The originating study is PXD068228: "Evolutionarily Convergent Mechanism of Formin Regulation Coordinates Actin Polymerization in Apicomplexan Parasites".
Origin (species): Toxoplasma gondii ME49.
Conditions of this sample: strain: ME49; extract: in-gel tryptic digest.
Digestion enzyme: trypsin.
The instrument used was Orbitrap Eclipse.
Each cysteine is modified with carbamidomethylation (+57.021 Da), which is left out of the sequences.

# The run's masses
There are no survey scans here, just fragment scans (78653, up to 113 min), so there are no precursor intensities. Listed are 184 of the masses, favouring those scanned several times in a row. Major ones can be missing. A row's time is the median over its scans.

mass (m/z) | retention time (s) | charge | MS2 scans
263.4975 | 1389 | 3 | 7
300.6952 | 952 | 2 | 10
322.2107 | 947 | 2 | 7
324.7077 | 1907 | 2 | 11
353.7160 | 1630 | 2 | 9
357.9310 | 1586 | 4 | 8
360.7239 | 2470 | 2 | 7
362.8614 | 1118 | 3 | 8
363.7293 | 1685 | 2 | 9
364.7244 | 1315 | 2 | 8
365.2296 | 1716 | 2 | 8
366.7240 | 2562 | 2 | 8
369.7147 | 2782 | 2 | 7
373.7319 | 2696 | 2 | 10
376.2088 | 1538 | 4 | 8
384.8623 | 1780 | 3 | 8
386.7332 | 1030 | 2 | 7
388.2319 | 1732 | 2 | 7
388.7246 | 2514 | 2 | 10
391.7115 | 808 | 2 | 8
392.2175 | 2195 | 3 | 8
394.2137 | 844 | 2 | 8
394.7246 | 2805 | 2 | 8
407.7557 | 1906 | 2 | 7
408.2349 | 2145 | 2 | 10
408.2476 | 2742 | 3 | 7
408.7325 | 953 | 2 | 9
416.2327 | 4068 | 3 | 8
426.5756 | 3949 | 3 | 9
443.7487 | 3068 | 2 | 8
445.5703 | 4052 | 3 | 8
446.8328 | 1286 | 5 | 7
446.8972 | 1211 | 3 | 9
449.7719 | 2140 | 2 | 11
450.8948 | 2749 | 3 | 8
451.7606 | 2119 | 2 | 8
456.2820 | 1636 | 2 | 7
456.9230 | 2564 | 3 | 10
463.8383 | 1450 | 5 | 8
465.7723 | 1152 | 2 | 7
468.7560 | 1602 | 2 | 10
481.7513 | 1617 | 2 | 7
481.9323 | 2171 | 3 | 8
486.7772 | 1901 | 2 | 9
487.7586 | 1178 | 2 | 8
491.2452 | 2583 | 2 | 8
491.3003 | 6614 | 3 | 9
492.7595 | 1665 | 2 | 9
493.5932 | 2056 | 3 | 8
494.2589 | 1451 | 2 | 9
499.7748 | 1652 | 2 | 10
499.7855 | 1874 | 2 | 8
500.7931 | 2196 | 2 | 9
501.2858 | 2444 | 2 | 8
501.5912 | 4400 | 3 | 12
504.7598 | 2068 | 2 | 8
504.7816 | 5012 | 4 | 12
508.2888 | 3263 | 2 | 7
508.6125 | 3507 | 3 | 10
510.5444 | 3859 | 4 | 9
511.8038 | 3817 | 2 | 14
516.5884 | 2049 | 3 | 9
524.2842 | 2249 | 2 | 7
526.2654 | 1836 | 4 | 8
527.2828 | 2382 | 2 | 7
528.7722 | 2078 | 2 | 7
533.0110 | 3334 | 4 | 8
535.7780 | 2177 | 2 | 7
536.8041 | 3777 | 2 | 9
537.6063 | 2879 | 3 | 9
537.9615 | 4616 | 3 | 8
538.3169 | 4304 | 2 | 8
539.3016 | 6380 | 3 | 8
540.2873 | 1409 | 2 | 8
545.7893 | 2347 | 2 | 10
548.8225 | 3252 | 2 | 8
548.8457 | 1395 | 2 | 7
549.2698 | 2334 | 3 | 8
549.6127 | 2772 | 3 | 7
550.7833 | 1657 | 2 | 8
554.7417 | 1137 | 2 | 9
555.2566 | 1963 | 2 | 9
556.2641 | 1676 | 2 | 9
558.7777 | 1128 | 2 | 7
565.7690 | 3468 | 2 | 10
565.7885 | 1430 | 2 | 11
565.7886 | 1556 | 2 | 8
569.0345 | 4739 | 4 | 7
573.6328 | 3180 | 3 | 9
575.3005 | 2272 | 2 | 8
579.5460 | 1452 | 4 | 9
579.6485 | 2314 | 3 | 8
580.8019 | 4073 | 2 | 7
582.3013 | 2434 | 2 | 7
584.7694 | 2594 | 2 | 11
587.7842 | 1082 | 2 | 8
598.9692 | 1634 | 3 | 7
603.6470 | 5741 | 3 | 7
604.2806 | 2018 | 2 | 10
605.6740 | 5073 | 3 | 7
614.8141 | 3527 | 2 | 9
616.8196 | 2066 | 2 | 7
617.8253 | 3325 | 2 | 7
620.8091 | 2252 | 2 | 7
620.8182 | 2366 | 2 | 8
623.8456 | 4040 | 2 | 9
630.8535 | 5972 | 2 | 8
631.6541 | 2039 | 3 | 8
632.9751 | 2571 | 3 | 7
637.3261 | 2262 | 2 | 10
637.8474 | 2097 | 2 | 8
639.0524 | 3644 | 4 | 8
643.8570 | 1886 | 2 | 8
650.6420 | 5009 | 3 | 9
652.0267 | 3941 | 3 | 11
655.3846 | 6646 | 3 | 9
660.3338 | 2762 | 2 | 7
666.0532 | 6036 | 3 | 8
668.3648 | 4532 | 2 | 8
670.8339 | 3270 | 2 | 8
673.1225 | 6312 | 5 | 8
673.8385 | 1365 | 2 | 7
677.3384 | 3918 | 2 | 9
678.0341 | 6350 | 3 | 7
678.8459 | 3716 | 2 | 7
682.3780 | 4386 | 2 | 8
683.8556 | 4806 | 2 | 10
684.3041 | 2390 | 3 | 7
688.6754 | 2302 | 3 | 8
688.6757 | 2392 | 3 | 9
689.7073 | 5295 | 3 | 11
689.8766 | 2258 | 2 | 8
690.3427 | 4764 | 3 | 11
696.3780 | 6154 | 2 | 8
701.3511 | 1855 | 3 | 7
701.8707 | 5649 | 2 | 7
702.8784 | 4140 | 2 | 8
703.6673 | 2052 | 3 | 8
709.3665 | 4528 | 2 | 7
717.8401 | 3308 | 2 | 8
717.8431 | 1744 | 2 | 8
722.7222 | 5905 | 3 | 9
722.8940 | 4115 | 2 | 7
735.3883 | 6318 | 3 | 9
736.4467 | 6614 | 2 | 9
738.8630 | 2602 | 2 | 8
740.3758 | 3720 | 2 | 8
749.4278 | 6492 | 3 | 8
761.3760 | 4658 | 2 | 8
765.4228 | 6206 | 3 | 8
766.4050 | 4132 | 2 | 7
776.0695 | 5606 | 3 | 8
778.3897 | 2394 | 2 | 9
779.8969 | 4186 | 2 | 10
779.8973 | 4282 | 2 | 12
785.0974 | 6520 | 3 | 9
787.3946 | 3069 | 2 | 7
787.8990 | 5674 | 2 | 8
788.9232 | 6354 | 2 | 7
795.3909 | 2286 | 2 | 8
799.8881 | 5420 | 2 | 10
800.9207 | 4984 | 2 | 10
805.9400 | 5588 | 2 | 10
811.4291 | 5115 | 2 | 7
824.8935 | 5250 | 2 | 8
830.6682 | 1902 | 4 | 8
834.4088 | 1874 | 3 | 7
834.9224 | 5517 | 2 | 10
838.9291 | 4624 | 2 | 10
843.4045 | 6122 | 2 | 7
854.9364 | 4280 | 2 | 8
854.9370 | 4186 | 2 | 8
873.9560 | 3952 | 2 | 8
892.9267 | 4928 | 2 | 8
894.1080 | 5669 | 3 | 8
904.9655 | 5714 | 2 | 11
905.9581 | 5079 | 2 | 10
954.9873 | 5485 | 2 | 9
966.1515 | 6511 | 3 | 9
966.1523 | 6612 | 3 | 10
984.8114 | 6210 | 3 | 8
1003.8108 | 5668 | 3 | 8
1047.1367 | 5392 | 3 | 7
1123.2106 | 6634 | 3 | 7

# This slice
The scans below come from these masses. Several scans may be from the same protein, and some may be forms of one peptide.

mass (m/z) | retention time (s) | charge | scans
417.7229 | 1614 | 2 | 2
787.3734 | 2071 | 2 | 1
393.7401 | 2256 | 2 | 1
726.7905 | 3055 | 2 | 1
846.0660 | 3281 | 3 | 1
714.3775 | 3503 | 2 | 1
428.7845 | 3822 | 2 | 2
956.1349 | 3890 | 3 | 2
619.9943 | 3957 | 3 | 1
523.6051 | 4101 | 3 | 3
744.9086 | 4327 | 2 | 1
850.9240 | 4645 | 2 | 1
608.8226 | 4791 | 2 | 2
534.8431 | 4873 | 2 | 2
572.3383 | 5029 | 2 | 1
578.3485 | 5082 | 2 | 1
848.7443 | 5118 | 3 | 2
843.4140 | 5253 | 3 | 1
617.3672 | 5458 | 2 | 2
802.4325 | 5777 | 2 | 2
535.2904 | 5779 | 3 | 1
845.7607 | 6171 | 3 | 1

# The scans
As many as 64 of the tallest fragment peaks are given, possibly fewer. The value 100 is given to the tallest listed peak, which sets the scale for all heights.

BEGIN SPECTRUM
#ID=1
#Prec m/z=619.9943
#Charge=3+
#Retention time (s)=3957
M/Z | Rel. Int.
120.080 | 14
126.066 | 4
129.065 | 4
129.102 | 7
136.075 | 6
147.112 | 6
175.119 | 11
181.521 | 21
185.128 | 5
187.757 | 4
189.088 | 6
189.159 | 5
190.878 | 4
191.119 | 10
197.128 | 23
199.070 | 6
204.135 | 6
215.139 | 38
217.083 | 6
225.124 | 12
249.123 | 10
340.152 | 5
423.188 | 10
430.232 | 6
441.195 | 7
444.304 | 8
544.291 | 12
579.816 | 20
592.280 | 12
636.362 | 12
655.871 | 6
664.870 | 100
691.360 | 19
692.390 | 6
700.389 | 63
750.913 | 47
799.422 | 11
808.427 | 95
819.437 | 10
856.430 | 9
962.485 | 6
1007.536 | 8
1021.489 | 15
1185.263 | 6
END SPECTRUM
Interpretation: EIDTAGLATLQGEDLRR
Match probability: 0.99
Other possibilities: none
Assignments: [(129.065, "int AG"), (175.119, "y1"), (185.128, "int LA"), (189.088, "int DT-CO"), (199.070, "int DT-H2O"), (215.139, "a2"), (217.083, "int DT"), (225.124, "b2-H2O"), (340.152, "b3-H2O"), (441.195, "b4-H2O"), (444.304, "y3"), (579.816, "y10(2+)"), (636.362, "y11(2+)"), (664.870, "y12(2+)"), (700.389, "y13(2+)"), (750.913, "y14(2+)"), (799.422, "y15-H2O(2+)"), (808.427, "y15(2+)"), (856.430, "y7-NH3")]

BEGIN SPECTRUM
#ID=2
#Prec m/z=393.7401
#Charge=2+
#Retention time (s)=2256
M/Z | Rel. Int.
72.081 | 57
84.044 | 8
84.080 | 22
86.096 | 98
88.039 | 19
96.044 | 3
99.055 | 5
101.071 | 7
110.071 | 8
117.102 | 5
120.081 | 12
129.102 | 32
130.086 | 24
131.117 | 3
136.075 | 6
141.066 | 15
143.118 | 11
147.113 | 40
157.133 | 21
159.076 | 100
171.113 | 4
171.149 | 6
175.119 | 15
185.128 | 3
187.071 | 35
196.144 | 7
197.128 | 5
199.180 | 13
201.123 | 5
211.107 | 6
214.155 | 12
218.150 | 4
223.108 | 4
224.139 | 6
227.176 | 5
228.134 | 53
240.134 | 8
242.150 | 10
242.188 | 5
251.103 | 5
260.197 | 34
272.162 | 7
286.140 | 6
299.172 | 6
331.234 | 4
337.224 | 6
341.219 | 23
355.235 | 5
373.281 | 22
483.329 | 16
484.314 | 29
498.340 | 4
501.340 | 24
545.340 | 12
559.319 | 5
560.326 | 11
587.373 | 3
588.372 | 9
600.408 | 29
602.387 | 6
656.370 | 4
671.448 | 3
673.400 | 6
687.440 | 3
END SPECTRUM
Interpretation: DAVQILK
Match probability: 0.50
Other possibilities: DAVQIIK (0.50)
Assignments for the first candidate: [(72.081, "imm(V)"), (84.044, "imm(Q-NH3)"), (84.080, "imm(K-NH3)"), (86.096, "imm(L/I)"), (88.039, "a1"), (101.071, "imm(Q)"), (129.102, "y1-H2O"), (130.086, "y1-NH3"), (143.118, "int AV-CO"), (147.113, "y1"), (159.076, "a2"), (171.113, "int AV"), (187.071, "b2"), (199.180, "int IL-CO"), (214.155, "int QI-CO"), (227.176, "int IL"), (228.134, "int VQ"), (242.150, "int QI"), (242.188, "y2-H2O"), (260.197, "y2"), (286.140, "b3"), (299.172, "int AVQ"), (341.219, "int VQI"), (355.235, "int QIL"), (373.281, "y3"), (483.329, "y4-H2O"), (484.314, "y4-NH3"), (501.340, "y4"), (600.408, "y5"), (671.448, "y6")]

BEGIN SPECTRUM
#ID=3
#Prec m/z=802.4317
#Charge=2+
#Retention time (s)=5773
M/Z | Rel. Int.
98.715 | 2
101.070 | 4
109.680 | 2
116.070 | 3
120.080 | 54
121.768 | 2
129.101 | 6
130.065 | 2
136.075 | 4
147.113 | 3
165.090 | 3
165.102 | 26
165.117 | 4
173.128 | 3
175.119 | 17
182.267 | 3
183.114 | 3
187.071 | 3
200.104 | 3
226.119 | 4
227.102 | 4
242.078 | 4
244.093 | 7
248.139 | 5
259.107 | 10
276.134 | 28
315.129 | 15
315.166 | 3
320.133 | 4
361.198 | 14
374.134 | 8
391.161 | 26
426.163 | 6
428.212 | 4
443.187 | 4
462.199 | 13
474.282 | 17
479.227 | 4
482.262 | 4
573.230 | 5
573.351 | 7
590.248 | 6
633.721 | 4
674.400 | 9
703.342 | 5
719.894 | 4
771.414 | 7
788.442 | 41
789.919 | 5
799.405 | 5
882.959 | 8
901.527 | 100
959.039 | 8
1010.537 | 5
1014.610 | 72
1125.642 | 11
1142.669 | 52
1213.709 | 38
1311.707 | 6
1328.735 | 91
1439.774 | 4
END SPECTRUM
Interpretation: FQDAQILNTVLWR
Match probability: 0.99
Other possibilities: none
Assignments: [(101.070, "imm(Q)"), (120.080, "imm(F)"), (175.119, "y1"), (187.071, "int DA"), (200.104, "int AQ"), (244.093, "int QD"), (248.139, "a2"), (259.107, "b2-NH3"), (276.134, "b2"), (315.129, "int QDA"), (315.166, "int NTV"), (361.198, "y2"), (374.134, "b3-NH3"), (391.161, "b3"), (428.212, "int DAQI"), (443.187, "int QDAQ"), (462.199, "b4"), (474.282, "y3"), (573.230, "b5-NH3"), (573.351, "y4"), (674.400, "y5"), (703.342, "b6"), (719.894, "y12-H2O(2+)"), (771.414, "y6-NH3"), (788.442, "y6"), (799.405, "b7-NH3"), (901.527, "y7"), (1014.610, "y8"), (1125.642, "y9-NH3"), (1142.669, "y9"), (1213.709, "y10"), (1311.707, "y11-NH3"), (1328.735, "y11"), (1439.774, "y12-NH3")]

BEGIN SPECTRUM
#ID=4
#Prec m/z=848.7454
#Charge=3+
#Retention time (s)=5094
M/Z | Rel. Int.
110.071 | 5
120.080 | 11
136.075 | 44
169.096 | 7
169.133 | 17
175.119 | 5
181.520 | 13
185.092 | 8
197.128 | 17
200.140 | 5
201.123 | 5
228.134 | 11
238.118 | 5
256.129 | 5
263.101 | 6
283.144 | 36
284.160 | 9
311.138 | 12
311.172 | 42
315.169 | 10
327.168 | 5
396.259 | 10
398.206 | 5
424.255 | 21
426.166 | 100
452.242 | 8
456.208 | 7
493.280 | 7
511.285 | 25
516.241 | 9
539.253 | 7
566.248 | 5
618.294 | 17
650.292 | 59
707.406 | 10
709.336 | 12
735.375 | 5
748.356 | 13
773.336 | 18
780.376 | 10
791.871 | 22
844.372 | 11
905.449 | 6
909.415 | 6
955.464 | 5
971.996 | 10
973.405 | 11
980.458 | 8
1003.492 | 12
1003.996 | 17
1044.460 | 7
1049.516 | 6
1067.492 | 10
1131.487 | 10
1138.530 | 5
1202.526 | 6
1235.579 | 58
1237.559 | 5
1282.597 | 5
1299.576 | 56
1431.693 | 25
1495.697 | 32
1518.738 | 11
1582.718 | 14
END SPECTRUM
Interpretation: YFDLPVNISPVPASAEAGAEHGM[Oxidation]R
Match probability: 0.99
Other possibilities: none
Assignments: [(110.071, "imm(H)"), (120.080, "imm(F)"), (136.075, "imm(Y)"), (169.096, "int PA"), (169.133, "int PV-CO"), (175.119, "y1"), (185.092, "int SP"), (197.128, "int PV"), (200.140, "int NI-CO"), (201.123, "int IS"), (228.134, "int NI"), (238.118, "int PAS-H2O"), (256.129, "int PAS"), (263.101, "int FD"), (283.144, "a2"), (284.160, "int SPV"), (311.138, "b2"), (311.172, "int PVN"), (315.169, "int NIS"), (327.168, "int PASA"), (424.255, "int LPVN"), (426.166, "b3"), (456.208, "int PASAE"), (511.285, "int PVNIS"), (516.241, "y4"), (539.253, "b4"), (566.248, "y11(2+)"), (618.294, "b5-H2O"), (650.292, "y13(2+)"), (709.336, "y7-CH4SO"), (735.375, "b6"), (748.356, "y15(2+)"), (773.336, "y7"), (780.376, "y8-CH4SO"), (791.871, "y16(2+)"), (844.372, "y8"), (909.415, "y9-CH4SO"), (973.405, "y9"), (980.458, "y10-CH4SO"), (1003.492, "y20(2+)"), (1003.996, "y20(2+) iso1"), (1044.460, "y10"), (1067.492, "y11-CH4SO"), (1131.487, "y11"), (1138.530, "y12-CH4SO"), (1202.526, "y12"), (1235.579, "y13-CH4SO"), (1299.576, "y13"), (1431.693, "y15-CH4SO"), (1495.697, "y15"), (1518.738, "y16-CH4SO"), (1582.718, "y16")]

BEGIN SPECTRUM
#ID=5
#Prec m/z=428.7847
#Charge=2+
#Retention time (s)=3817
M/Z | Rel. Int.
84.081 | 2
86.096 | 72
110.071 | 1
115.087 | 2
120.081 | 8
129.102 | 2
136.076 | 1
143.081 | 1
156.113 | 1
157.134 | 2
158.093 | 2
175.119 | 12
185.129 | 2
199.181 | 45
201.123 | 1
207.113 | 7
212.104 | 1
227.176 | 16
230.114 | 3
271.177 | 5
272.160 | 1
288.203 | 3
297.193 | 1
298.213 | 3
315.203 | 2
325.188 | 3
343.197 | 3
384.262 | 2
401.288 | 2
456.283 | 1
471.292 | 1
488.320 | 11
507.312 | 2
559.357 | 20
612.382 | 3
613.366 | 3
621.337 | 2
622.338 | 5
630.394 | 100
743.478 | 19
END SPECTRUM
Interpretation: LLAASLLR
Match probability: 0.99
Other possibilities: none
Assignments: [(86.096, "imm(L/I)"), (115.087, "int AA-CO"), (143.081, "int AA"), (157.134, "int LA-CO"), (158.093, "y1-NH3"), (175.119, "y1"), (185.129, "int LA"), (199.181, "a2"), (201.123, "int SL"), (212.104, "int AAS-H2O"), (227.176, "b2"), (230.114, "int AAS"), (271.177, "y2-NH3"), (272.160, "int ASL"), (288.203, "y2"), (298.213, "b3"), (343.197, "int LAAS"), (384.262, "y3-NH3"), (401.288, "y3"), (456.283, "b5"), (471.292, "y4-NH3"), (488.320, "y4"), (559.357, "y5"), (612.382, "y6-H2O"), (613.366, "y6-NH3"), (630.394, "y6"), (743.478, "y7")]

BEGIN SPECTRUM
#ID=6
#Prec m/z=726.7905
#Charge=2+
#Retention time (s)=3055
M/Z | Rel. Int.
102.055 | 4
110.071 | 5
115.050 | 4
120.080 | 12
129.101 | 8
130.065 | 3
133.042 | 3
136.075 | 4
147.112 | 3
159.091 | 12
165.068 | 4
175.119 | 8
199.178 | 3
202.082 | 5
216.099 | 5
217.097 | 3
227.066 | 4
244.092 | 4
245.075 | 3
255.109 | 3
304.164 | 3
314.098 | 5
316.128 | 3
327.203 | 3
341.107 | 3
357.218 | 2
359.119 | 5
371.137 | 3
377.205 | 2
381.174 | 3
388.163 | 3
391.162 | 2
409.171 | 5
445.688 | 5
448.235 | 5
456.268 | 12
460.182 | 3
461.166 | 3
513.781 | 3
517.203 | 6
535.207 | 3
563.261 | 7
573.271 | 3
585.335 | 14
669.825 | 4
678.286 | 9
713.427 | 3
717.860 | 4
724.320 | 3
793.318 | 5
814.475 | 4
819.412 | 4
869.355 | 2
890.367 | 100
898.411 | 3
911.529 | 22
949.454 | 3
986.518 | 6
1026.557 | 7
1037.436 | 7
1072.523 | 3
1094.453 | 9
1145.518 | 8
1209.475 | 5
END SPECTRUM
Interpretation: GGEDGFPDDDCLR
Match probability: 0.99
Other possibilities: none
Assignments: [(102.055, "imm(E)"), (115.050, "b2"), (120.080, "imm(F)"), (133.042, "imm(C(cam))"), (175.119, "y1"), (216.099, "a3"), (227.066, "int ED-H2O"), (244.092, "b3"), (245.075, "int ED"), (341.107, "b4-H2O"), (359.119, "b4"), (445.688, "y7(2+)"), (448.235, "y3"), (563.261, "y4"), (678.286, "y5"), (793.318, "y6"), (890.367, "y7"), (1037.436, "y8"), (1094.453, "y9"), (1209.475, "y10")]

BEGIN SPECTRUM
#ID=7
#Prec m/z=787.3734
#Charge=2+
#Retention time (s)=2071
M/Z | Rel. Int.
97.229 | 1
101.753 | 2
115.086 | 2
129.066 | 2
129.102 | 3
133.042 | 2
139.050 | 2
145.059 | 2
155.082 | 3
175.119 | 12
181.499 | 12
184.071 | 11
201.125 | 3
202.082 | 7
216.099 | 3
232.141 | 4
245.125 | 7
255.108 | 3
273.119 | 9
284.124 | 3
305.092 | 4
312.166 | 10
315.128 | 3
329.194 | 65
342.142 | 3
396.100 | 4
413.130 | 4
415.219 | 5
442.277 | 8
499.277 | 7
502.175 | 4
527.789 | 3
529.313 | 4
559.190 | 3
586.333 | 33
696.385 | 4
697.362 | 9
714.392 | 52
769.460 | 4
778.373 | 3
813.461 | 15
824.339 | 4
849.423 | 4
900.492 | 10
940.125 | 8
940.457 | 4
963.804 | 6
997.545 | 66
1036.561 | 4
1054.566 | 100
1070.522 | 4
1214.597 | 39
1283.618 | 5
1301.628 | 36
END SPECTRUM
Interpretation: GSGASCGPSVQGSLPGR
Match probability: 0.99
Other possibilities: none
Assignments: [(129.066, "int GA"), (133.042, "imm(C(cam))"), (145.059, "b2"), (155.082, "int GP"), (175.119, "y1"), (184.071, "b3-H2O"), (201.125, "int SL"), (202.082, "b3"), (216.099, "int SGA"), (232.141, "y2"), (245.125, "a4"), (255.108, "b4-H2O"), (273.119, "b4"), (305.092, "int SCG"), (312.166, "y3-NH3"), (329.194, "y3"), (342.142, "b5-H2O"), (442.277, "y4"), (499.277, "y10(2+)"), (502.175, "b6-H2O"), (527.789, "y11(2+)"), (529.313, "y5"), (559.190, "b7-H2O"), (586.333, "y6"), (696.385, "y7-H2O"), (697.362, "y7-NH3"), (714.392, "y7"), (778.373, "p-H2O(2+)"), (813.461, "y8"), (900.492, "y9"), (997.545, "y10"), (1036.561, "y11-H2O"), (1054.566, "y11"), (1214.597, "y12"), (1283.618, "y13-H2O"), (1301.628, "y13")]

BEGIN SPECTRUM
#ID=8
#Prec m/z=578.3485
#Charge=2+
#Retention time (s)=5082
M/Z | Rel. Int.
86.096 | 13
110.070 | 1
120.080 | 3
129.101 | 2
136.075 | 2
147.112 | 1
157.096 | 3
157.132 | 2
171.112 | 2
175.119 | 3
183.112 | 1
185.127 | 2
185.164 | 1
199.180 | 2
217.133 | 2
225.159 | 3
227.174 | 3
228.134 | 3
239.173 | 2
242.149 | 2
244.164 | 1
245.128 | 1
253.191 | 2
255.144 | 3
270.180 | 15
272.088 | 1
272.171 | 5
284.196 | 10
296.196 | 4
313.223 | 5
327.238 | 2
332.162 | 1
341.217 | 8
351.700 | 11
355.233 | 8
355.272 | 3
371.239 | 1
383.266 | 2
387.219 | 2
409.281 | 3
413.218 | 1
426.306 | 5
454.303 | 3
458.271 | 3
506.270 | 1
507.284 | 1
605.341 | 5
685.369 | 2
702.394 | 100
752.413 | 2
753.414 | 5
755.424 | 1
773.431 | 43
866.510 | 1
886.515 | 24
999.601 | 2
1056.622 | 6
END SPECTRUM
Interpretation: VGLLAPFSVPR
Match probability: 0.99
Other possibilities: none
Assignments: [(86.096, "imm(L/I)"), (120.080, "imm(F)"), (129.101, "a2"), (157.096, "b2"), (157.132, "int LA-CO"), (171.112, "int GL"), (175.119, "y1"), (185.127, "int LA"), (199.180, "int LL-CO"), (217.133, "int PF-CO"), (227.174, "int LL"), (245.128, "int PF"), (255.144, "y2-NH3"), (270.180, "b3"), (272.171, "y2"), (284.196, "int GLL"), (332.162, "int PFS"), (351.700, "y6(2+)"), (355.233, "int GLLA"), (355.272, "a4"), (371.239, "y3"), (383.266, "b4"), (387.219, "y7(2+)"), (426.306, "a5"), (454.303, "b5"), (458.271, "y4"), (605.341, "y5"), (685.369, "y6-NH3"), (702.394, "y6"), (755.424, "y7-H2O"), (773.431, "y7"), (866.510, "b9-H2O"), (886.515, "y8"), (999.601, "y9"), (1056.622, "y10")]

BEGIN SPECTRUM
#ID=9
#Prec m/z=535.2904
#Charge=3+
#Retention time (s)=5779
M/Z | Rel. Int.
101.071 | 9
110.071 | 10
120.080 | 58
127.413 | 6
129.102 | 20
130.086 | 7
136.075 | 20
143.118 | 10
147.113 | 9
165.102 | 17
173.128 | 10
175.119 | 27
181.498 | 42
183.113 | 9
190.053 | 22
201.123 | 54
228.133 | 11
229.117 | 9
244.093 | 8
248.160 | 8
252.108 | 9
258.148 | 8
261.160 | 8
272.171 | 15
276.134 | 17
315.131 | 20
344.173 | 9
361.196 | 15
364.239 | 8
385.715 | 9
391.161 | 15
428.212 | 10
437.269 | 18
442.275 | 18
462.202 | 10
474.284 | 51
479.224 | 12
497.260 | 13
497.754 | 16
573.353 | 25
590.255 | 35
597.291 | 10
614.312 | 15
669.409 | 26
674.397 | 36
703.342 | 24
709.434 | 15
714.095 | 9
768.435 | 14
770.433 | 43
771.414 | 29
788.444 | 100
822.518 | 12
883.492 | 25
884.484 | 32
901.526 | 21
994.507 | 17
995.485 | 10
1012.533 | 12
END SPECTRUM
Same neutral mass as scan 3, in a different charge state and at about the same time. Shared peaks include scan 3's b6, y1, y2, y3, y4, y5, y6 and y7.
Interpretation: FQDAQILNTVLWR
Match probability: 0.99
Other possibilities: none
Assignments: [(101.071, "imm(Q)"), (120.080, "imm(F)"), (173.128, "int TV-CO"), (175.119, "y1"), (183.113, "int TV-H2O"), (201.123, "int TV"), (228.133, "int LN"), (244.093, "int QD"), (276.134, "b2"), (315.131, "int QDA"), (344.173, "y2-NH3"), (361.196, "y2"), (385.715, "y6-H2O(2+)"), (391.161, "b3"), (428.212, "int DAQI"), (462.202, "b4"), (474.284, "y3"), (573.353, "y4"), (590.255, "b5"), (674.397, "y5"), (703.342, "b6"), (770.433, "y6-H2O"), (771.414, "y6-NH3"), (788.444, "y6"), (884.484, "y7-NH3"), (901.526, "y7")]

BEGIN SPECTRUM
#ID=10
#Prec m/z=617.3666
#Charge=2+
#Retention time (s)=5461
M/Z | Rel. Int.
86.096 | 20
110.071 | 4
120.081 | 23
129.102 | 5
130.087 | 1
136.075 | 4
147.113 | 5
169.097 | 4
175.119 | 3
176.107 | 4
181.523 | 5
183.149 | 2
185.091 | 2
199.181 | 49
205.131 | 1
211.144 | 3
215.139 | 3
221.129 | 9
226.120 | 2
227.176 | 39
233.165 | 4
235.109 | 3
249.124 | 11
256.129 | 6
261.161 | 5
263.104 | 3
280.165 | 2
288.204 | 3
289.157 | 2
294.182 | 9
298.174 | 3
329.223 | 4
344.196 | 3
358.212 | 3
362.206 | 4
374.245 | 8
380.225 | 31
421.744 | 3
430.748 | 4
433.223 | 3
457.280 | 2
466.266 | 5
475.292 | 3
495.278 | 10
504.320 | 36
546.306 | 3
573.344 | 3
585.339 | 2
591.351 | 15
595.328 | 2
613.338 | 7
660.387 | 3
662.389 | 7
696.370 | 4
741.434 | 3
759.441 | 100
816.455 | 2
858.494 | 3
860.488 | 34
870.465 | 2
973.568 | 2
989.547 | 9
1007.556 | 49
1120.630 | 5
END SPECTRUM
Interpretation: LLFTPASPLFK
Match probability: 0.99
Other possibilities: none
Assignments: [(86.096, "imm(L/I)"), (120.081, "imm(F)"), (129.102, "y1-H2O"), (130.087, "y1-NH3"), (147.113, "y1"), (169.097, "int PA"), (183.149, "int PL-CO"), (185.091, "int SP"), (199.181, "a2"), (211.144, "int PL"), (221.129, "int FT-CO"), (227.176, "b2"), (233.165, "int LF-CO"), (249.124, "int FT"), (256.129, "int PAS"), (261.161, "int LF"), (294.182, "y2"), (344.196, "int LFT-H2O"), (358.212, "int PLF"), (362.206, "int LFT"), (374.245, "b3"), (380.225, "y7(2+)"), (421.744, "y8-H2O(2+)"), (430.748, "y8(2+)"), (457.280, "b4-H2O"), (466.266, "int PASPL"), (475.292, "b4"), (495.278, "y9-H2O(2+)"), (504.320, "y4"), (573.344, "y5-H2O"), (591.351, "y5"), (613.338, "int PASPLF"), (662.389, "y6"), (741.434, "y7-H2O"), (759.441, "y7"), (860.488, "y8"), (989.547, "y9-H2O"), (1007.556, "y9")]

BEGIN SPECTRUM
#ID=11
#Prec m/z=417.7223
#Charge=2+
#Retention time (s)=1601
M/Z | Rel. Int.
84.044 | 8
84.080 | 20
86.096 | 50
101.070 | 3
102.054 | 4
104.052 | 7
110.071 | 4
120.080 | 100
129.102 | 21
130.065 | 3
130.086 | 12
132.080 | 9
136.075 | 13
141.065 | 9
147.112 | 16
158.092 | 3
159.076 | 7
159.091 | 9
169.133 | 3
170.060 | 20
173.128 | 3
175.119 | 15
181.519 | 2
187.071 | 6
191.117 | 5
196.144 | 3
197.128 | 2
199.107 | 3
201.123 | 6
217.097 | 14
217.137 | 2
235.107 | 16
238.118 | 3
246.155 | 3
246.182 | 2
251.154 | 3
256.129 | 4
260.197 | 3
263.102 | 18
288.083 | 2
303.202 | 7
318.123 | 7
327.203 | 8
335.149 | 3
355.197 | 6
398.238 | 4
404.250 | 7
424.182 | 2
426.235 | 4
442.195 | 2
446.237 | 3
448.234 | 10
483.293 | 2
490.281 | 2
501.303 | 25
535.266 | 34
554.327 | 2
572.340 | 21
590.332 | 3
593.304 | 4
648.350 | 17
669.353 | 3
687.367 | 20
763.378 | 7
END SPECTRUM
Interpretation: FDAPTGVK
Match probability: 0.99
Other possibilities: none
Assignments: [(84.080, "imm(K-NH3)"), (120.080, "imm(F)"), (129.102, "y1-H2O"), (130.086, "y1-NH3"), (147.112, "y1"), (235.107, "a2"), (238.118, "int PTG-H2O"), (246.182, "y2"), (251.154, "y5(2+)"), (256.129, "int PTG"), (263.102, "b2"), (303.202, "y3"), (355.197, "int PTGV"), (404.250, "y4"), (483.293, "y5-H2O"), (501.303, "y5"), (554.327, "y6-H2O"), (572.340, "y6"), (669.353, "y7-H2O"), (687.367, "y7")]
Probable co-eluting peptide: ADLSLCR, charge 2, m/z 417.71; its peaks: y1 175.119, b2 187.071, y2 335.149, y3 448.234, y4 535.266, y5 648.350, y6 763.378

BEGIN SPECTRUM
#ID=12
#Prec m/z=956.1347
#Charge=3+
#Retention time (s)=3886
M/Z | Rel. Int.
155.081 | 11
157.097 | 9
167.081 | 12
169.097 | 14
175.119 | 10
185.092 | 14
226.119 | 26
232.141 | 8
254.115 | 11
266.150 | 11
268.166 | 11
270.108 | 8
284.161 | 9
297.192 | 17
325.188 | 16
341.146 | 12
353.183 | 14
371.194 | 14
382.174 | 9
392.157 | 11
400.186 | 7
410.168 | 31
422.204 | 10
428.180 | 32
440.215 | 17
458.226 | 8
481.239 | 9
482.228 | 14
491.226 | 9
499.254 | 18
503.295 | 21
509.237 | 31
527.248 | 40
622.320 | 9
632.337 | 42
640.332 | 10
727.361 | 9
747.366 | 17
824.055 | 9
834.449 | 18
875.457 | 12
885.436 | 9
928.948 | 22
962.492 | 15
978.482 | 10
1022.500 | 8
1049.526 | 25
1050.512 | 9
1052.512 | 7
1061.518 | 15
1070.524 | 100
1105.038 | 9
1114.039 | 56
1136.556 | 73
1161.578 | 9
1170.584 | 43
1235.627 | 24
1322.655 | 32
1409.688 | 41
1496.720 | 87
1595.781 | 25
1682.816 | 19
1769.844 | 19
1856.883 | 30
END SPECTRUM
Interpretation: SDGPAVLSPSVSSSVSSSVSSSKDEGTLGR
Match probability: 0.99
Other possibilities: none
Assignments: [(155.081, "int GP"), (157.097, "int SP-CO"), (167.081, "int SP-H2O"), (169.097, "int PA"), (175.119, "y1"), (185.092, "int SP"), (226.119, "int GPA"), (232.141, "y2"), (266.150, "int PSV-H2O"), (268.166, "int PAV"), (270.108, "int DGP"), (284.161, "int PSV"), (325.188, "int GPAV"), (341.146, "int DGPA"), (371.194, "int SPSV"), (400.186, "a5"), (410.168, "b5-H2O"), (428.180, "b5"), (458.226, "int PSVSS"), (499.254, "a6"), (503.295, "y5"), (509.237, "b6-H2O"), (527.248, "b6"), (622.320, "b7-H2O"), (632.337, "y6"), (640.332, "b7"), (727.361, "b8"), (747.366, "y7"), (875.457, "y8"), (885.436, "y18(2+)"), (928.948, "y19(2+)"), (962.492, "y9"), (978.482, "y20(2+)"), (1049.526, "y10"), (1061.518, "y22-H2O(2+)"), (1070.524, "y22(2+)"), (1105.038, "y23-H2O(2+)"), (1114.039, "y23(2+)"), (1136.556, "y11"), (1161.578, "y24-H2O(2+)"), (1170.584, "y24(2+)"), (1235.627, "y12"), (1322.655, "y13"), (1409.688, "y14"), (1496.720, "y15"), (1595.781, "y16"), (1682.816, "y17"), (1769.844, "y18"), (1856.883, "y19")]

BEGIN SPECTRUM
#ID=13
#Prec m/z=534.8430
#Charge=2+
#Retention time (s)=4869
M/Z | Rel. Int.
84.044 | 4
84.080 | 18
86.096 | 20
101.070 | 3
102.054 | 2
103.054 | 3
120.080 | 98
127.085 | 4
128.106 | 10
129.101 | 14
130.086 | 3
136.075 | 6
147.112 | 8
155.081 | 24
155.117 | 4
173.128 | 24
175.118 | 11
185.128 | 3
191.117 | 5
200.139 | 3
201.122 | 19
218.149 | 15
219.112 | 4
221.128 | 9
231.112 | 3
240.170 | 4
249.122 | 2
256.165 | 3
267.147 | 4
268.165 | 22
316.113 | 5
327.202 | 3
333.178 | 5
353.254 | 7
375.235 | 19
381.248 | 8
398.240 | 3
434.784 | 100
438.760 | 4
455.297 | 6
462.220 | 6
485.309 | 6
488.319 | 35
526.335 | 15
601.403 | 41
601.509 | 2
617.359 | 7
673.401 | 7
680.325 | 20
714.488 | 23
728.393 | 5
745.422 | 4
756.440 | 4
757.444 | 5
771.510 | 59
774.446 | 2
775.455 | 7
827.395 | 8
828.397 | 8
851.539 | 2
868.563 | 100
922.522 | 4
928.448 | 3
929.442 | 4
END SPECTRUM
Interpretation: VTPGLLLSLR
Match probability: 0.99
Other possibilities: none
Assignments: [(86.096, "imm(L/I)"), (127.085, "int PG-CO"), (155.081, "int PG"), (173.128, "a2"), (175.118, "y1"), (201.122, "b2"), (268.165, "int PGL"), (375.235, "y3"), (381.248, "int PGLL"), (434.784, "y8(2+)"), (485.309, "y9(2+)"), (488.319, "y4"), (526.335, "p-NH3(2+)"), (601.403, "y5"), (714.488, "y6"), (771.510, "y7"), (851.539, "y8-NH3"), (868.563, "y8")]
Probable co-eluting peptide: KALAAAFTFFAEDAK, charge 3, m/z 534.28; its peaks: y1 147.112, b2 200.139, y2 218.149, y3 333.178, b5 455.297, y4 462.220, b7 673.401, y6 680.325, b8 774.446, y7 827.395

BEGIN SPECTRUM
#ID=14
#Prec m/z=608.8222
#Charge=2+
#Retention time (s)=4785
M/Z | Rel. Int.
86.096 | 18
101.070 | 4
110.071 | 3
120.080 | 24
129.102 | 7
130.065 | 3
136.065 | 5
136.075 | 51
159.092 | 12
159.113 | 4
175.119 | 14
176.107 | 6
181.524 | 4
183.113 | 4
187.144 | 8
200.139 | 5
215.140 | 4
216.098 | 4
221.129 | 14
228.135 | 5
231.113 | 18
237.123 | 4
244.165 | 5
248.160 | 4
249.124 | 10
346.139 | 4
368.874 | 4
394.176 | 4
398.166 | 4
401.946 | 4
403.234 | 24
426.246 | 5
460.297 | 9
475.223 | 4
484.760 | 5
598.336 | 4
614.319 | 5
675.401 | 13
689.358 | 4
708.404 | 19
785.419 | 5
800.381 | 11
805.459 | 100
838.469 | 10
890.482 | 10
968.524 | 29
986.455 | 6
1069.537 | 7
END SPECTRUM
Interpretation: FTYPTFTALR
Match probability: 0.99
Other possibilities: none
Assignments: [(86.096, "imm(L/I)"), (120.080, "imm(F)"), (136.075, "imm(Y)"), (175.119, "y1"), (221.129, "a2"), (231.113, "b2-H2O"), (249.124, "b2"), (394.176, "b3-H2O"), (403.234, "y7(2+)"), (484.760, "y8(2+)"), (708.404, "y6"), (805.459, "y7"), (968.524, "y8")]

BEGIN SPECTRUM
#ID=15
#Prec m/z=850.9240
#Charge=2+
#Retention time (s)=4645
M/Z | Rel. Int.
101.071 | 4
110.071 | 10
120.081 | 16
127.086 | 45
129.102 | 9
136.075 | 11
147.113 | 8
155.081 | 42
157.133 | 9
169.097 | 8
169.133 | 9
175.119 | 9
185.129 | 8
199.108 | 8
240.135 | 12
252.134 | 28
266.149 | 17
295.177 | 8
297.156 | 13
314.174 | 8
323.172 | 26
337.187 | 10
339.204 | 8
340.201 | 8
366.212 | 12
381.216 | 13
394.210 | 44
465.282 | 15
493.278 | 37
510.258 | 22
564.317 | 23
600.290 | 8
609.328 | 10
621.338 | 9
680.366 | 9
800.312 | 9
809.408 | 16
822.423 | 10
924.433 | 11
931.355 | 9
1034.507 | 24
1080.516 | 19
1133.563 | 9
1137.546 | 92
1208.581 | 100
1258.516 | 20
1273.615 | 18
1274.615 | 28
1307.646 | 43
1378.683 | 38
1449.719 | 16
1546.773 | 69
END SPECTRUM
Interpretation: GPPAAVAGGVDEAVESFK
Match probability: 0.90
Other possibilities: none
Assignments: [(120.081, "imm(F)"), (127.086, "a2"), (129.102, "y1-H2O"), (147.113, "y1"), (155.081, "b2"), (169.097, "int PA"), (240.135, "int PAA"), (252.134, "b3"), (266.149, "int PPA"), (295.177, "a4"), (323.172, "b4"), (337.187, "int PPAA"), (339.204, "int PAAV"), (366.212, "a5"), (381.216, "y3"), (394.210, "b5"), (465.282, "a6"), (493.278, "b6"), (510.258, "y4"), (564.317, "b7"), (609.328, "y5"), (621.338, "b8"), (680.366, "y6"), (809.408, "y7"), (822.423, "y17(2+)"), (924.433, "y8"), (1080.516, "y10"), (1137.546, "y11"), (1208.581, "y12"), (1307.646, "y13"), (1378.683, "y14"), (1449.719, "y15"), (1546.773, "y16")]

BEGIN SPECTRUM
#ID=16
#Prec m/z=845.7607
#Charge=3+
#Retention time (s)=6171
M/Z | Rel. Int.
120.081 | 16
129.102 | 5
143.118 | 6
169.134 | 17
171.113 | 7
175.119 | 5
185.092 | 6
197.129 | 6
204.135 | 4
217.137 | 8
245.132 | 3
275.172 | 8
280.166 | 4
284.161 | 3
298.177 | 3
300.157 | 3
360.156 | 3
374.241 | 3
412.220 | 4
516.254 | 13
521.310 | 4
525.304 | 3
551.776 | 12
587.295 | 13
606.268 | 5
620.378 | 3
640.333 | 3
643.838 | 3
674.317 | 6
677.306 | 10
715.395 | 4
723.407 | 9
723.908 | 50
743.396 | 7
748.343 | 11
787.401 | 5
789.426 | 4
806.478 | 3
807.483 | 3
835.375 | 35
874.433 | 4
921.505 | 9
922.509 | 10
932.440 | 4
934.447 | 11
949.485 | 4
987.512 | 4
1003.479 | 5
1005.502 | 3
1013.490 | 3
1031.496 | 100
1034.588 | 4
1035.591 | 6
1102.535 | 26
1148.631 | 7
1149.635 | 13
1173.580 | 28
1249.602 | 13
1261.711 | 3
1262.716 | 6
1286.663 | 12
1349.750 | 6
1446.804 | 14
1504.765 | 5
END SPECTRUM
Interpretation: AVESLKDPFDALFAPVSAACAAER
Match probability: 0.99
Other possibilities: none
Assignments: [(120.081, "imm(F)"), (143.118, "a2"), (169.134, "int PV-CO"), (171.113, "b2"), (175.119, "y1"), (197.129, "int PV"), (284.161, "int PVS"), (300.157, "b3"), (360.156, "int DPF"), (516.254, "y10(2+)"), (551.776, "b10(2+)"), (587.295, "b11(2+)"), (606.268, "y5"), (643.838, "b12(2+)"), (677.306, "y6"), (743.396, "b7"), (748.343, "y7"), (835.375, "y8"), (934.447, "y9"), (987.512, "b9"), (1013.490, "y10-H2O"), (1031.496, "y10"), (1102.535, "b10"), (1173.580, "b11"), (1249.602, "y12"), (1286.663, "b12"), (1504.765, "b14")]
Probable co-eluting peptide: LMPSLNLDSVVFVAGK, charge 2, m/z 845.47; its peaks: y2 204.135, b2 245.132, y3 275.172, y4 374.241, y5 521.310, y6 620.378, y8 806.478, y9 921.505, y10 1034.588, y11 1148.631, y12 1261.711

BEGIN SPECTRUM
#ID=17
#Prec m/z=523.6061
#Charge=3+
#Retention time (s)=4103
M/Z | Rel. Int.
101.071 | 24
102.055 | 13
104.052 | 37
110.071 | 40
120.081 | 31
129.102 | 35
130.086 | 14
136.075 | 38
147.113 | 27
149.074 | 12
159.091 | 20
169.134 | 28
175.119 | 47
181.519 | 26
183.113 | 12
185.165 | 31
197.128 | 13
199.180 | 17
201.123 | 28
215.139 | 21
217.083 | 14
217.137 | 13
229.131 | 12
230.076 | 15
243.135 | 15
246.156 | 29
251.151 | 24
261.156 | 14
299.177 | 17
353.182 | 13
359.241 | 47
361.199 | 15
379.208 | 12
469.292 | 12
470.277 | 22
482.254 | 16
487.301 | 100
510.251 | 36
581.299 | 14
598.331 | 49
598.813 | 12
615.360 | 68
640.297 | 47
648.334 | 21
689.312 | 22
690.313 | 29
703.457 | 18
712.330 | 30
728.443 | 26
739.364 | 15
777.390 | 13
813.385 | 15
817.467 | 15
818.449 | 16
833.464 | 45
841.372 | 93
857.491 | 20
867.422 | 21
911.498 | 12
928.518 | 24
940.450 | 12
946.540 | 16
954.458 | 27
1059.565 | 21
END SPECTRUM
Interpretation: MQLHMAELQQLAR
Match probability: 0.99
Other possibilities: none
Assignments: [(101.071, "imm(Q)"), (102.055, "imm(E)"), (104.052, "imm(M)"), (110.071, "imm(H)"), (175.119, "y1"), (215.139, "int EL-CO"), (229.131, "y2-NH3"), (243.135, "int EL"), (246.156, "y2"), (251.151, "int LH"), (359.241, "y3"), (379.208, "int QLH"), (469.292, "y4-H2O"), (470.277, "y4-NH3"), (482.254, "a4"), (487.301, "y4"), (510.251, "b4"), (598.331, "y5-NH3"), (598.813, "y10(2+)"), (615.360, "y5"), (712.330, "b6"), (728.443, "y6"), (841.372, "b7"), (857.491, "y7"), (911.498, "y8-NH3"), (928.518, "y8"), (954.458, "b8"), (1059.565, "y9")]

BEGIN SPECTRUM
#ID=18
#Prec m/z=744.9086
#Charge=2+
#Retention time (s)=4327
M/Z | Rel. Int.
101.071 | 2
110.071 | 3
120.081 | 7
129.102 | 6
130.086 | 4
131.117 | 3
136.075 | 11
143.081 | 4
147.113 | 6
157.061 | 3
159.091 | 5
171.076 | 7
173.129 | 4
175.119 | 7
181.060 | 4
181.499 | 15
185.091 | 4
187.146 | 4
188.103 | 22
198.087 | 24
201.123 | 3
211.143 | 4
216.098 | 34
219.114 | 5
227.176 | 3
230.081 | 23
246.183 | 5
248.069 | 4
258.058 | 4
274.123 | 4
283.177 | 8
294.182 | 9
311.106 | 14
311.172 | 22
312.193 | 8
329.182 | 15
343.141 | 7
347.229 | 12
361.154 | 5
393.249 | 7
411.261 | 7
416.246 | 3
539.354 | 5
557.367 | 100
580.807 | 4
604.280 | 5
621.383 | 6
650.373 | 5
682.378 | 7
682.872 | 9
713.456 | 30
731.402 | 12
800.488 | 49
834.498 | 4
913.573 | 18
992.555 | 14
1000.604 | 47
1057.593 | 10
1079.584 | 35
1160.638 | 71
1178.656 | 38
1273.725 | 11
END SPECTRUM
Interpretation: NTICSLSGVPLTVK
Match probability: 0.99
Other possibilities: none
Assignments: [(129.102, "y1-H2O"), (130.086, "y1-NH3"), (147.113, "y1"), (173.129, "int SL-CO"), (188.103, "a2"), (198.087, "b2-H2O"), (201.123, "int SL"), (211.143, "int PL"), (216.098, "b2"), (246.183, "y2"), (248.069, "int CS"), (274.123, "int IC"), (294.182, "int PLT-H2O"), (311.172, "b3-H2O"), (312.193, "int PLT"), (329.182, "b3"), (343.141, "int ICS-H2O"), (347.229, "y3"), (361.154, "int ICS"), (411.261, "int VPLT"), (539.354, "y5-H2O"), (557.367, "y5"), (713.456, "y7"), (800.488, "y8"), (913.573, "y9"), (1000.604, "y10"), (1160.638, "y11"), (1273.725, "y12")]

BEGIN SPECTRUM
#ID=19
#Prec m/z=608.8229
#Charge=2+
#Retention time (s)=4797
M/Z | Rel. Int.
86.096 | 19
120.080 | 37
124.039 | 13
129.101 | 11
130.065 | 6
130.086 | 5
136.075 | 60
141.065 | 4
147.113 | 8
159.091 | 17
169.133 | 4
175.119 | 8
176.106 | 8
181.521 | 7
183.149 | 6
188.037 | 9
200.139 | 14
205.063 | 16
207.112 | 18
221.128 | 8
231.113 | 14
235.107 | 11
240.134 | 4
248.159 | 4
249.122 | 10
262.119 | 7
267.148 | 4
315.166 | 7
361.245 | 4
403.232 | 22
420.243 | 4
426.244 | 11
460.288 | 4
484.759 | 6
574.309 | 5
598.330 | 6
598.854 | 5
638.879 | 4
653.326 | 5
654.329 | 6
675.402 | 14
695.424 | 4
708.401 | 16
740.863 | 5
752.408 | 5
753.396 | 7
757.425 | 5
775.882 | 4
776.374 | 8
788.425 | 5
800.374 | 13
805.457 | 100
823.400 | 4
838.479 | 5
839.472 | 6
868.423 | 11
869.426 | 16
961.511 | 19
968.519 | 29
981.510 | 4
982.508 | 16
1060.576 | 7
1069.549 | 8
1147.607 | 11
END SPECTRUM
The same precursor as scan 14 and at about the same time. The peaks in common include scan 14's b2, y1, y6, y7, y7(2+), y8 and y8(2+).
Interpretation: FTYPTFTALR
Match probability: 0.99
Other possibilities: none
Assignments: [(86.096, "imm(L/I)"), (120.080, "imm(F)"), (136.075, "imm(Y)"), (175.119, "y1"), (221.128, "a2"), (231.113, "b2-H2O"), (249.122, "b2"), (403.232, "y7(2+)"), (460.288, "y4"), (484.759, "y8(2+)"), (708.401, "y6"), (788.425, "y7-NH3"), (805.457, "y7"), (968.519, "y8")]
Probable co-eluting peptide: GM[Oxidation]VFNISVGFSHLTTAK, charge 3, m/z 608.98; its peaks: y1 147.113, b2 205.063, y4 420.243, y9 961.511, y10 1060.576, y11 1147.607

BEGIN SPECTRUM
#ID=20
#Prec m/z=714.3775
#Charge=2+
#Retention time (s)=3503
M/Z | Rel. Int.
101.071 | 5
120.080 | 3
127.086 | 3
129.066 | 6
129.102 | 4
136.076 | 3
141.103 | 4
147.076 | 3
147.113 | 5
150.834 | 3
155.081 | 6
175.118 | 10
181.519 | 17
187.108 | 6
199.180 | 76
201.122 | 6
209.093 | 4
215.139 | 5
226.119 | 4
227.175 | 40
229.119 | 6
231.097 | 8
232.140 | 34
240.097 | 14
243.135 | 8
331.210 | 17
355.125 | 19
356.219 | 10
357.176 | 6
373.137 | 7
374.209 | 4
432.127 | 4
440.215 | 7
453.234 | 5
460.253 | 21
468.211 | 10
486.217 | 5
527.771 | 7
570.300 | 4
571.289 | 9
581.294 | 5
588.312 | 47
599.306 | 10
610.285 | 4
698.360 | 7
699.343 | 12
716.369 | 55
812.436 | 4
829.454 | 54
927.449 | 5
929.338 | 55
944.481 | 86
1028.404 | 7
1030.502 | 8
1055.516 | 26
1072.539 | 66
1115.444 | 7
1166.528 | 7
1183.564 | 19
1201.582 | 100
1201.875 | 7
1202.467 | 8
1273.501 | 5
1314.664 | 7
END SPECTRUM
Interpretation: LLEQDLQQEVGR
Match probability: 0.99
Other possibilities: none
Assignments: [(101.071, "imm(Q)"), (175.118, "y1"), (199.180, "a2"), (201.122, "int DL-CO"), (215.139, "int LE-CO"), (227.175, "b2"), (229.119, "int DL"), (232.140, "y2"), (243.135, "int LE"), (331.210, "y3"), (355.125, "int EQD-H2O"), (356.219, "b3"), (357.176, "int QDL"), (373.137, "int EQD"), (460.253, "y4"), (486.217, "int LEQD"), (527.771, "y9-H2O(2+)"), (570.300, "y5-H2O"), (571.289, "y5-NH3"), (581.294, "b5-H2O"), (588.312, "y5"), (599.306, "b5"), (698.360, "y6-H2O"), (699.343, "y6-NH3"), (716.369, "y6"), (829.454, "y7"), (927.449, "y8-NH3"), (944.481, "y8"), (1055.516, "y9-NH3"), (1072.539, "y9"), (1183.564, "y10-H2O"), (1201.582, "y10"), (1314.664, "y11")]

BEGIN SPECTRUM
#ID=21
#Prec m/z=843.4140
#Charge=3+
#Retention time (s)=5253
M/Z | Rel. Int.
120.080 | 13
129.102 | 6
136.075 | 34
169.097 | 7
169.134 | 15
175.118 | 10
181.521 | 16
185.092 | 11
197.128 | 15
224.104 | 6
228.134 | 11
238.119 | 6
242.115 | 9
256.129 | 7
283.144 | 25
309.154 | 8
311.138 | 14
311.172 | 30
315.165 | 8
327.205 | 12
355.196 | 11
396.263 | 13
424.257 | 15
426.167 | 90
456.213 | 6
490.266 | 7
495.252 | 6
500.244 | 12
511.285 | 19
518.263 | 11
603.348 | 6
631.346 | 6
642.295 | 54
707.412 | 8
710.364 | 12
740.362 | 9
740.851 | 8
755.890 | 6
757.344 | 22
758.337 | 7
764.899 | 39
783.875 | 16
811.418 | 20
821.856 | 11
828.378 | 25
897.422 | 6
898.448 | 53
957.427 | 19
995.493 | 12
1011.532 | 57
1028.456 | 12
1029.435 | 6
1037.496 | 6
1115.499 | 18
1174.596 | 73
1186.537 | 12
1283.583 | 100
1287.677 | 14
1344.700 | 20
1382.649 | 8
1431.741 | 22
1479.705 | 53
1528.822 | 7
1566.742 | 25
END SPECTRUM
Against scan 4, the neutral mass is about 15.99 Da lighter. Recurring here: scan 4's b2, b3 and y1. Shifted by that mass: scan 4's y4 to 500.244, y7 to 757.344, y8 to 828.378, y9 to 957.427, y10 to 1028.456.
Interpretation: YFDLPVNISPVPASAEAGAEHGMR
Match probability: 0.99
Other possibilities: none
Assignments: [(120.080, "imm(F)"), (136.075, "imm(Y)"), (169.097, "int PA"), (169.134, "int PV-CO"), (175.118, "y1"), (185.092, "int SP"), (197.128, "int PV"), (228.134, "int NI"), (238.119, "int PAS-H2O"), (256.129, "int PAS"), (283.144, "a2"), (311.138, "b2"), (311.172, "int PVN"), (315.165, "int NIS"), (327.205, "int VNI"), (355.196, "int VPAS"), (424.257, "int LPVN"), (426.167, "b3"), (456.213, "int PASAE"), (500.244, "y4"), (511.285, "int PVNIS"), (642.295, "y13(2+)"), (740.362, "y15(2+)"), (757.344, "y7"), (783.875, "y16(2+)"), (828.378, "y8"), (897.422, "y18(2+)"), (957.427, "y9"), (995.493, "y20(2+)"), (1028.456, "y10"), (1115.499, "y11"), (1186.537, "y12"), (1283.583, "y13"), (1382.649, "y14"), (1479.705, "y15"), (1566.742, "y16")]

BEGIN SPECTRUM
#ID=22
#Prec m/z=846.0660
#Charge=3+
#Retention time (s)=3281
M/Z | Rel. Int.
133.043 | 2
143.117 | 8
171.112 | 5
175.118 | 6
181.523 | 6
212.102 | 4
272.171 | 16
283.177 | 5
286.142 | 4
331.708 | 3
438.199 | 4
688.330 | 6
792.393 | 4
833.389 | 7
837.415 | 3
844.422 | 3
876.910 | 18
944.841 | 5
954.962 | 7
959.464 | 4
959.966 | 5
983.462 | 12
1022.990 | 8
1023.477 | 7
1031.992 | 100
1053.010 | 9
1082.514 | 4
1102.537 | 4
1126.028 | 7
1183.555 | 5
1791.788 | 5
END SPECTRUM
Interpretation: GLDSTPGGVSSFSTGNVEGTREEPR
Match probability: 0.90
Other possibilities: none
Assignments: [(143.117, "a2"), (171.112, "b2"), (175.118, "y1"), (212.102, "int PGG"), (272.171, "y2"), (286.142, "b3"), (833.389, "y15(2+)"), (844.422, "y7"), (876.910, "y16(2+)"), (954.962, "y18(2+)"), (983.462, "y19(2+)"), (1022.990, "y20-H2O(2+)"), (1023.477, "y20-NH3(2+)"), (1031.992, "y20(2+)"), (1082.514, "y21(2+)"), (1126.028, "y22(2+)"), (1183.555, "y23(2+)")]

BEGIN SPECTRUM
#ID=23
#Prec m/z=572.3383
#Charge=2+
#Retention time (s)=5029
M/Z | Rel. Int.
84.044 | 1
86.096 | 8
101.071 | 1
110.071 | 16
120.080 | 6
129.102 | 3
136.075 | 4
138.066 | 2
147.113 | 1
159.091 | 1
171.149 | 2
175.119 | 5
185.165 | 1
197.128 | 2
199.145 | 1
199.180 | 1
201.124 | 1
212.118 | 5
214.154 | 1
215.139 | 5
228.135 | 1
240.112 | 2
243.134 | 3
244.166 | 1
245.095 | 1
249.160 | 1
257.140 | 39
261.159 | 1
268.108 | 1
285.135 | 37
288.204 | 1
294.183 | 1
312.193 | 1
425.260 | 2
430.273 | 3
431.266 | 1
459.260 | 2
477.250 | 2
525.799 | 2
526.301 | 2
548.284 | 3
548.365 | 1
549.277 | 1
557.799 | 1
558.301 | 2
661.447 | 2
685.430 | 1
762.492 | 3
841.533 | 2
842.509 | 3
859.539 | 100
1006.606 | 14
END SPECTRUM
Interpretation: HFPTLFLLR
Match probability: 0.99
Other possibilities: none
Assignments: [(86.096, "imm(L/I)"), (110.071, "imm(H)"), (120.080, "imm(F)"), (175.119, "y1"), (197.128, "int TL-H2O"), (215.139, "int TL"), (257.140, "a2"), (261.159, "int LF"), (285.135, "b2"), (288.204, "y2"), (294.183, "int PTL-H2O"), (312.193, "int PTL"), (430.273, "y7(2+)"), (459.260, "int FPTL"), (661.447, "y5"), (685.430, "int PTLFLL"), (762.492, "y6"), (841.533, "y7-H2O"), (842.509, "y7-NH3"), (859.539, "y7"), (1006.606, "y8")]

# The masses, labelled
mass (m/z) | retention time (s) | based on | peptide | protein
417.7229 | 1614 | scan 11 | FDAPTGVK | Nrap protein (S8GKT4)
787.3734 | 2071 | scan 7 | GSGASCGPSVQGSLPGR | Nrap protein (S8GKT4)
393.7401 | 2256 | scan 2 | DAVQILK (I or L uncertain) | Nrap protein (S8GKT4)
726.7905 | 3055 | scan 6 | GGEDGFPDDDCLR | Chromodomain helicase DNA binding protein CHD1/SWI2/SNF2 (S8F110)
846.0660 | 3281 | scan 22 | GLDSTPGGVSSFSTGNVEGTREEPR | Chromodomain helicase DNA binding protein CHD1/SWI2/SNF2 (S8F110)
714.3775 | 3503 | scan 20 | LLEQDLQQEVGR | Chromodomain helicase DNA binding protein CHD1/SWI2/SNF2 (S8F110)
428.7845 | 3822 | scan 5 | LLAASLLR | Nrap protein (S8GKT4)
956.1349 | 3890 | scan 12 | SDGPAVLSPSVSSSVSSSVSSSKDEGTLGR | Nrap protein (S8GKT4)
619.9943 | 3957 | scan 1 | EIDTAGLATLQGEDLRR | Chromodomain helicase DNA binding protein CHD1/SWI2/SNF2 (S8F110)
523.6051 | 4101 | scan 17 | MQLHMAELQQLAR | Nrap protein (S8GKT4)
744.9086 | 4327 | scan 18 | NTICSLSGVPLTVK | Nrap protein (S8GKT4)
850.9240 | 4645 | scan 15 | GPPAAVAGGVDEAVESFK | Nrap protein (S8GKT4)
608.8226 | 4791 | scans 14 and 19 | FTYPTFTALR | Nrap protein (S8GKT4)
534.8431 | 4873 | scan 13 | VTPGLLLSLR | Nrap protein (S8GKT4)
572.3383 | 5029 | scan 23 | HFPTLFLLR | Nrap protein (S8GKT4)
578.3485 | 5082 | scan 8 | VGLLAPFSVPR | Nrap protein (S8GKT4)
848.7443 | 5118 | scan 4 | YFDLPVNISPVPASAEAGAEHGM[Oxidation]R | Nrap protein (S8GKT4)
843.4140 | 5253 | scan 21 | YFDLPVNISPVPASAEAGAEHGMR | Nrap protein (S8GKT4)
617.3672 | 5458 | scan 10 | LLFTPASPLFK | Nrap protein (S8GKT4)
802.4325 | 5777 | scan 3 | FQDAQILNTVLWR | Nrap protein (S8GKT4)
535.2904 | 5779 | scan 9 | FQDAQILNTVLWR | Nrap protein (S8GKT4)
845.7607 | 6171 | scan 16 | AVESLKDPFDALFAPVSAACAAER | Nrap protein (S8GKT4)

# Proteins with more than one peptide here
- Scans 1, 6, 20 and 22: 4 peptides of Chromodomain helicase DNA binding protein CHD1/SWI2/SNF2 (TGME49_258240, S8F110). These scans cover residues 2016-2027, 2062-2074, 2146-2162 and 2376-2400 of its 2492 residues.
- Scans 2, 3, 4, 5, 7, 8, 9, 10, 11, 12, 13, 14, 15, 16, 17, 18, 19, 21 and 23: 16 peptides of Nrap protein (TGME49_207720, S8GKT4). These scans cover residues 11-27, 216-223, 303-313, 366-376, 445-451, 550-579, 606-618, 623-646, 778-785, 802-811, 854-863, 876-893, 906-918, 958-966, 1040-1053 and 1064-1087 of its 1628 residues.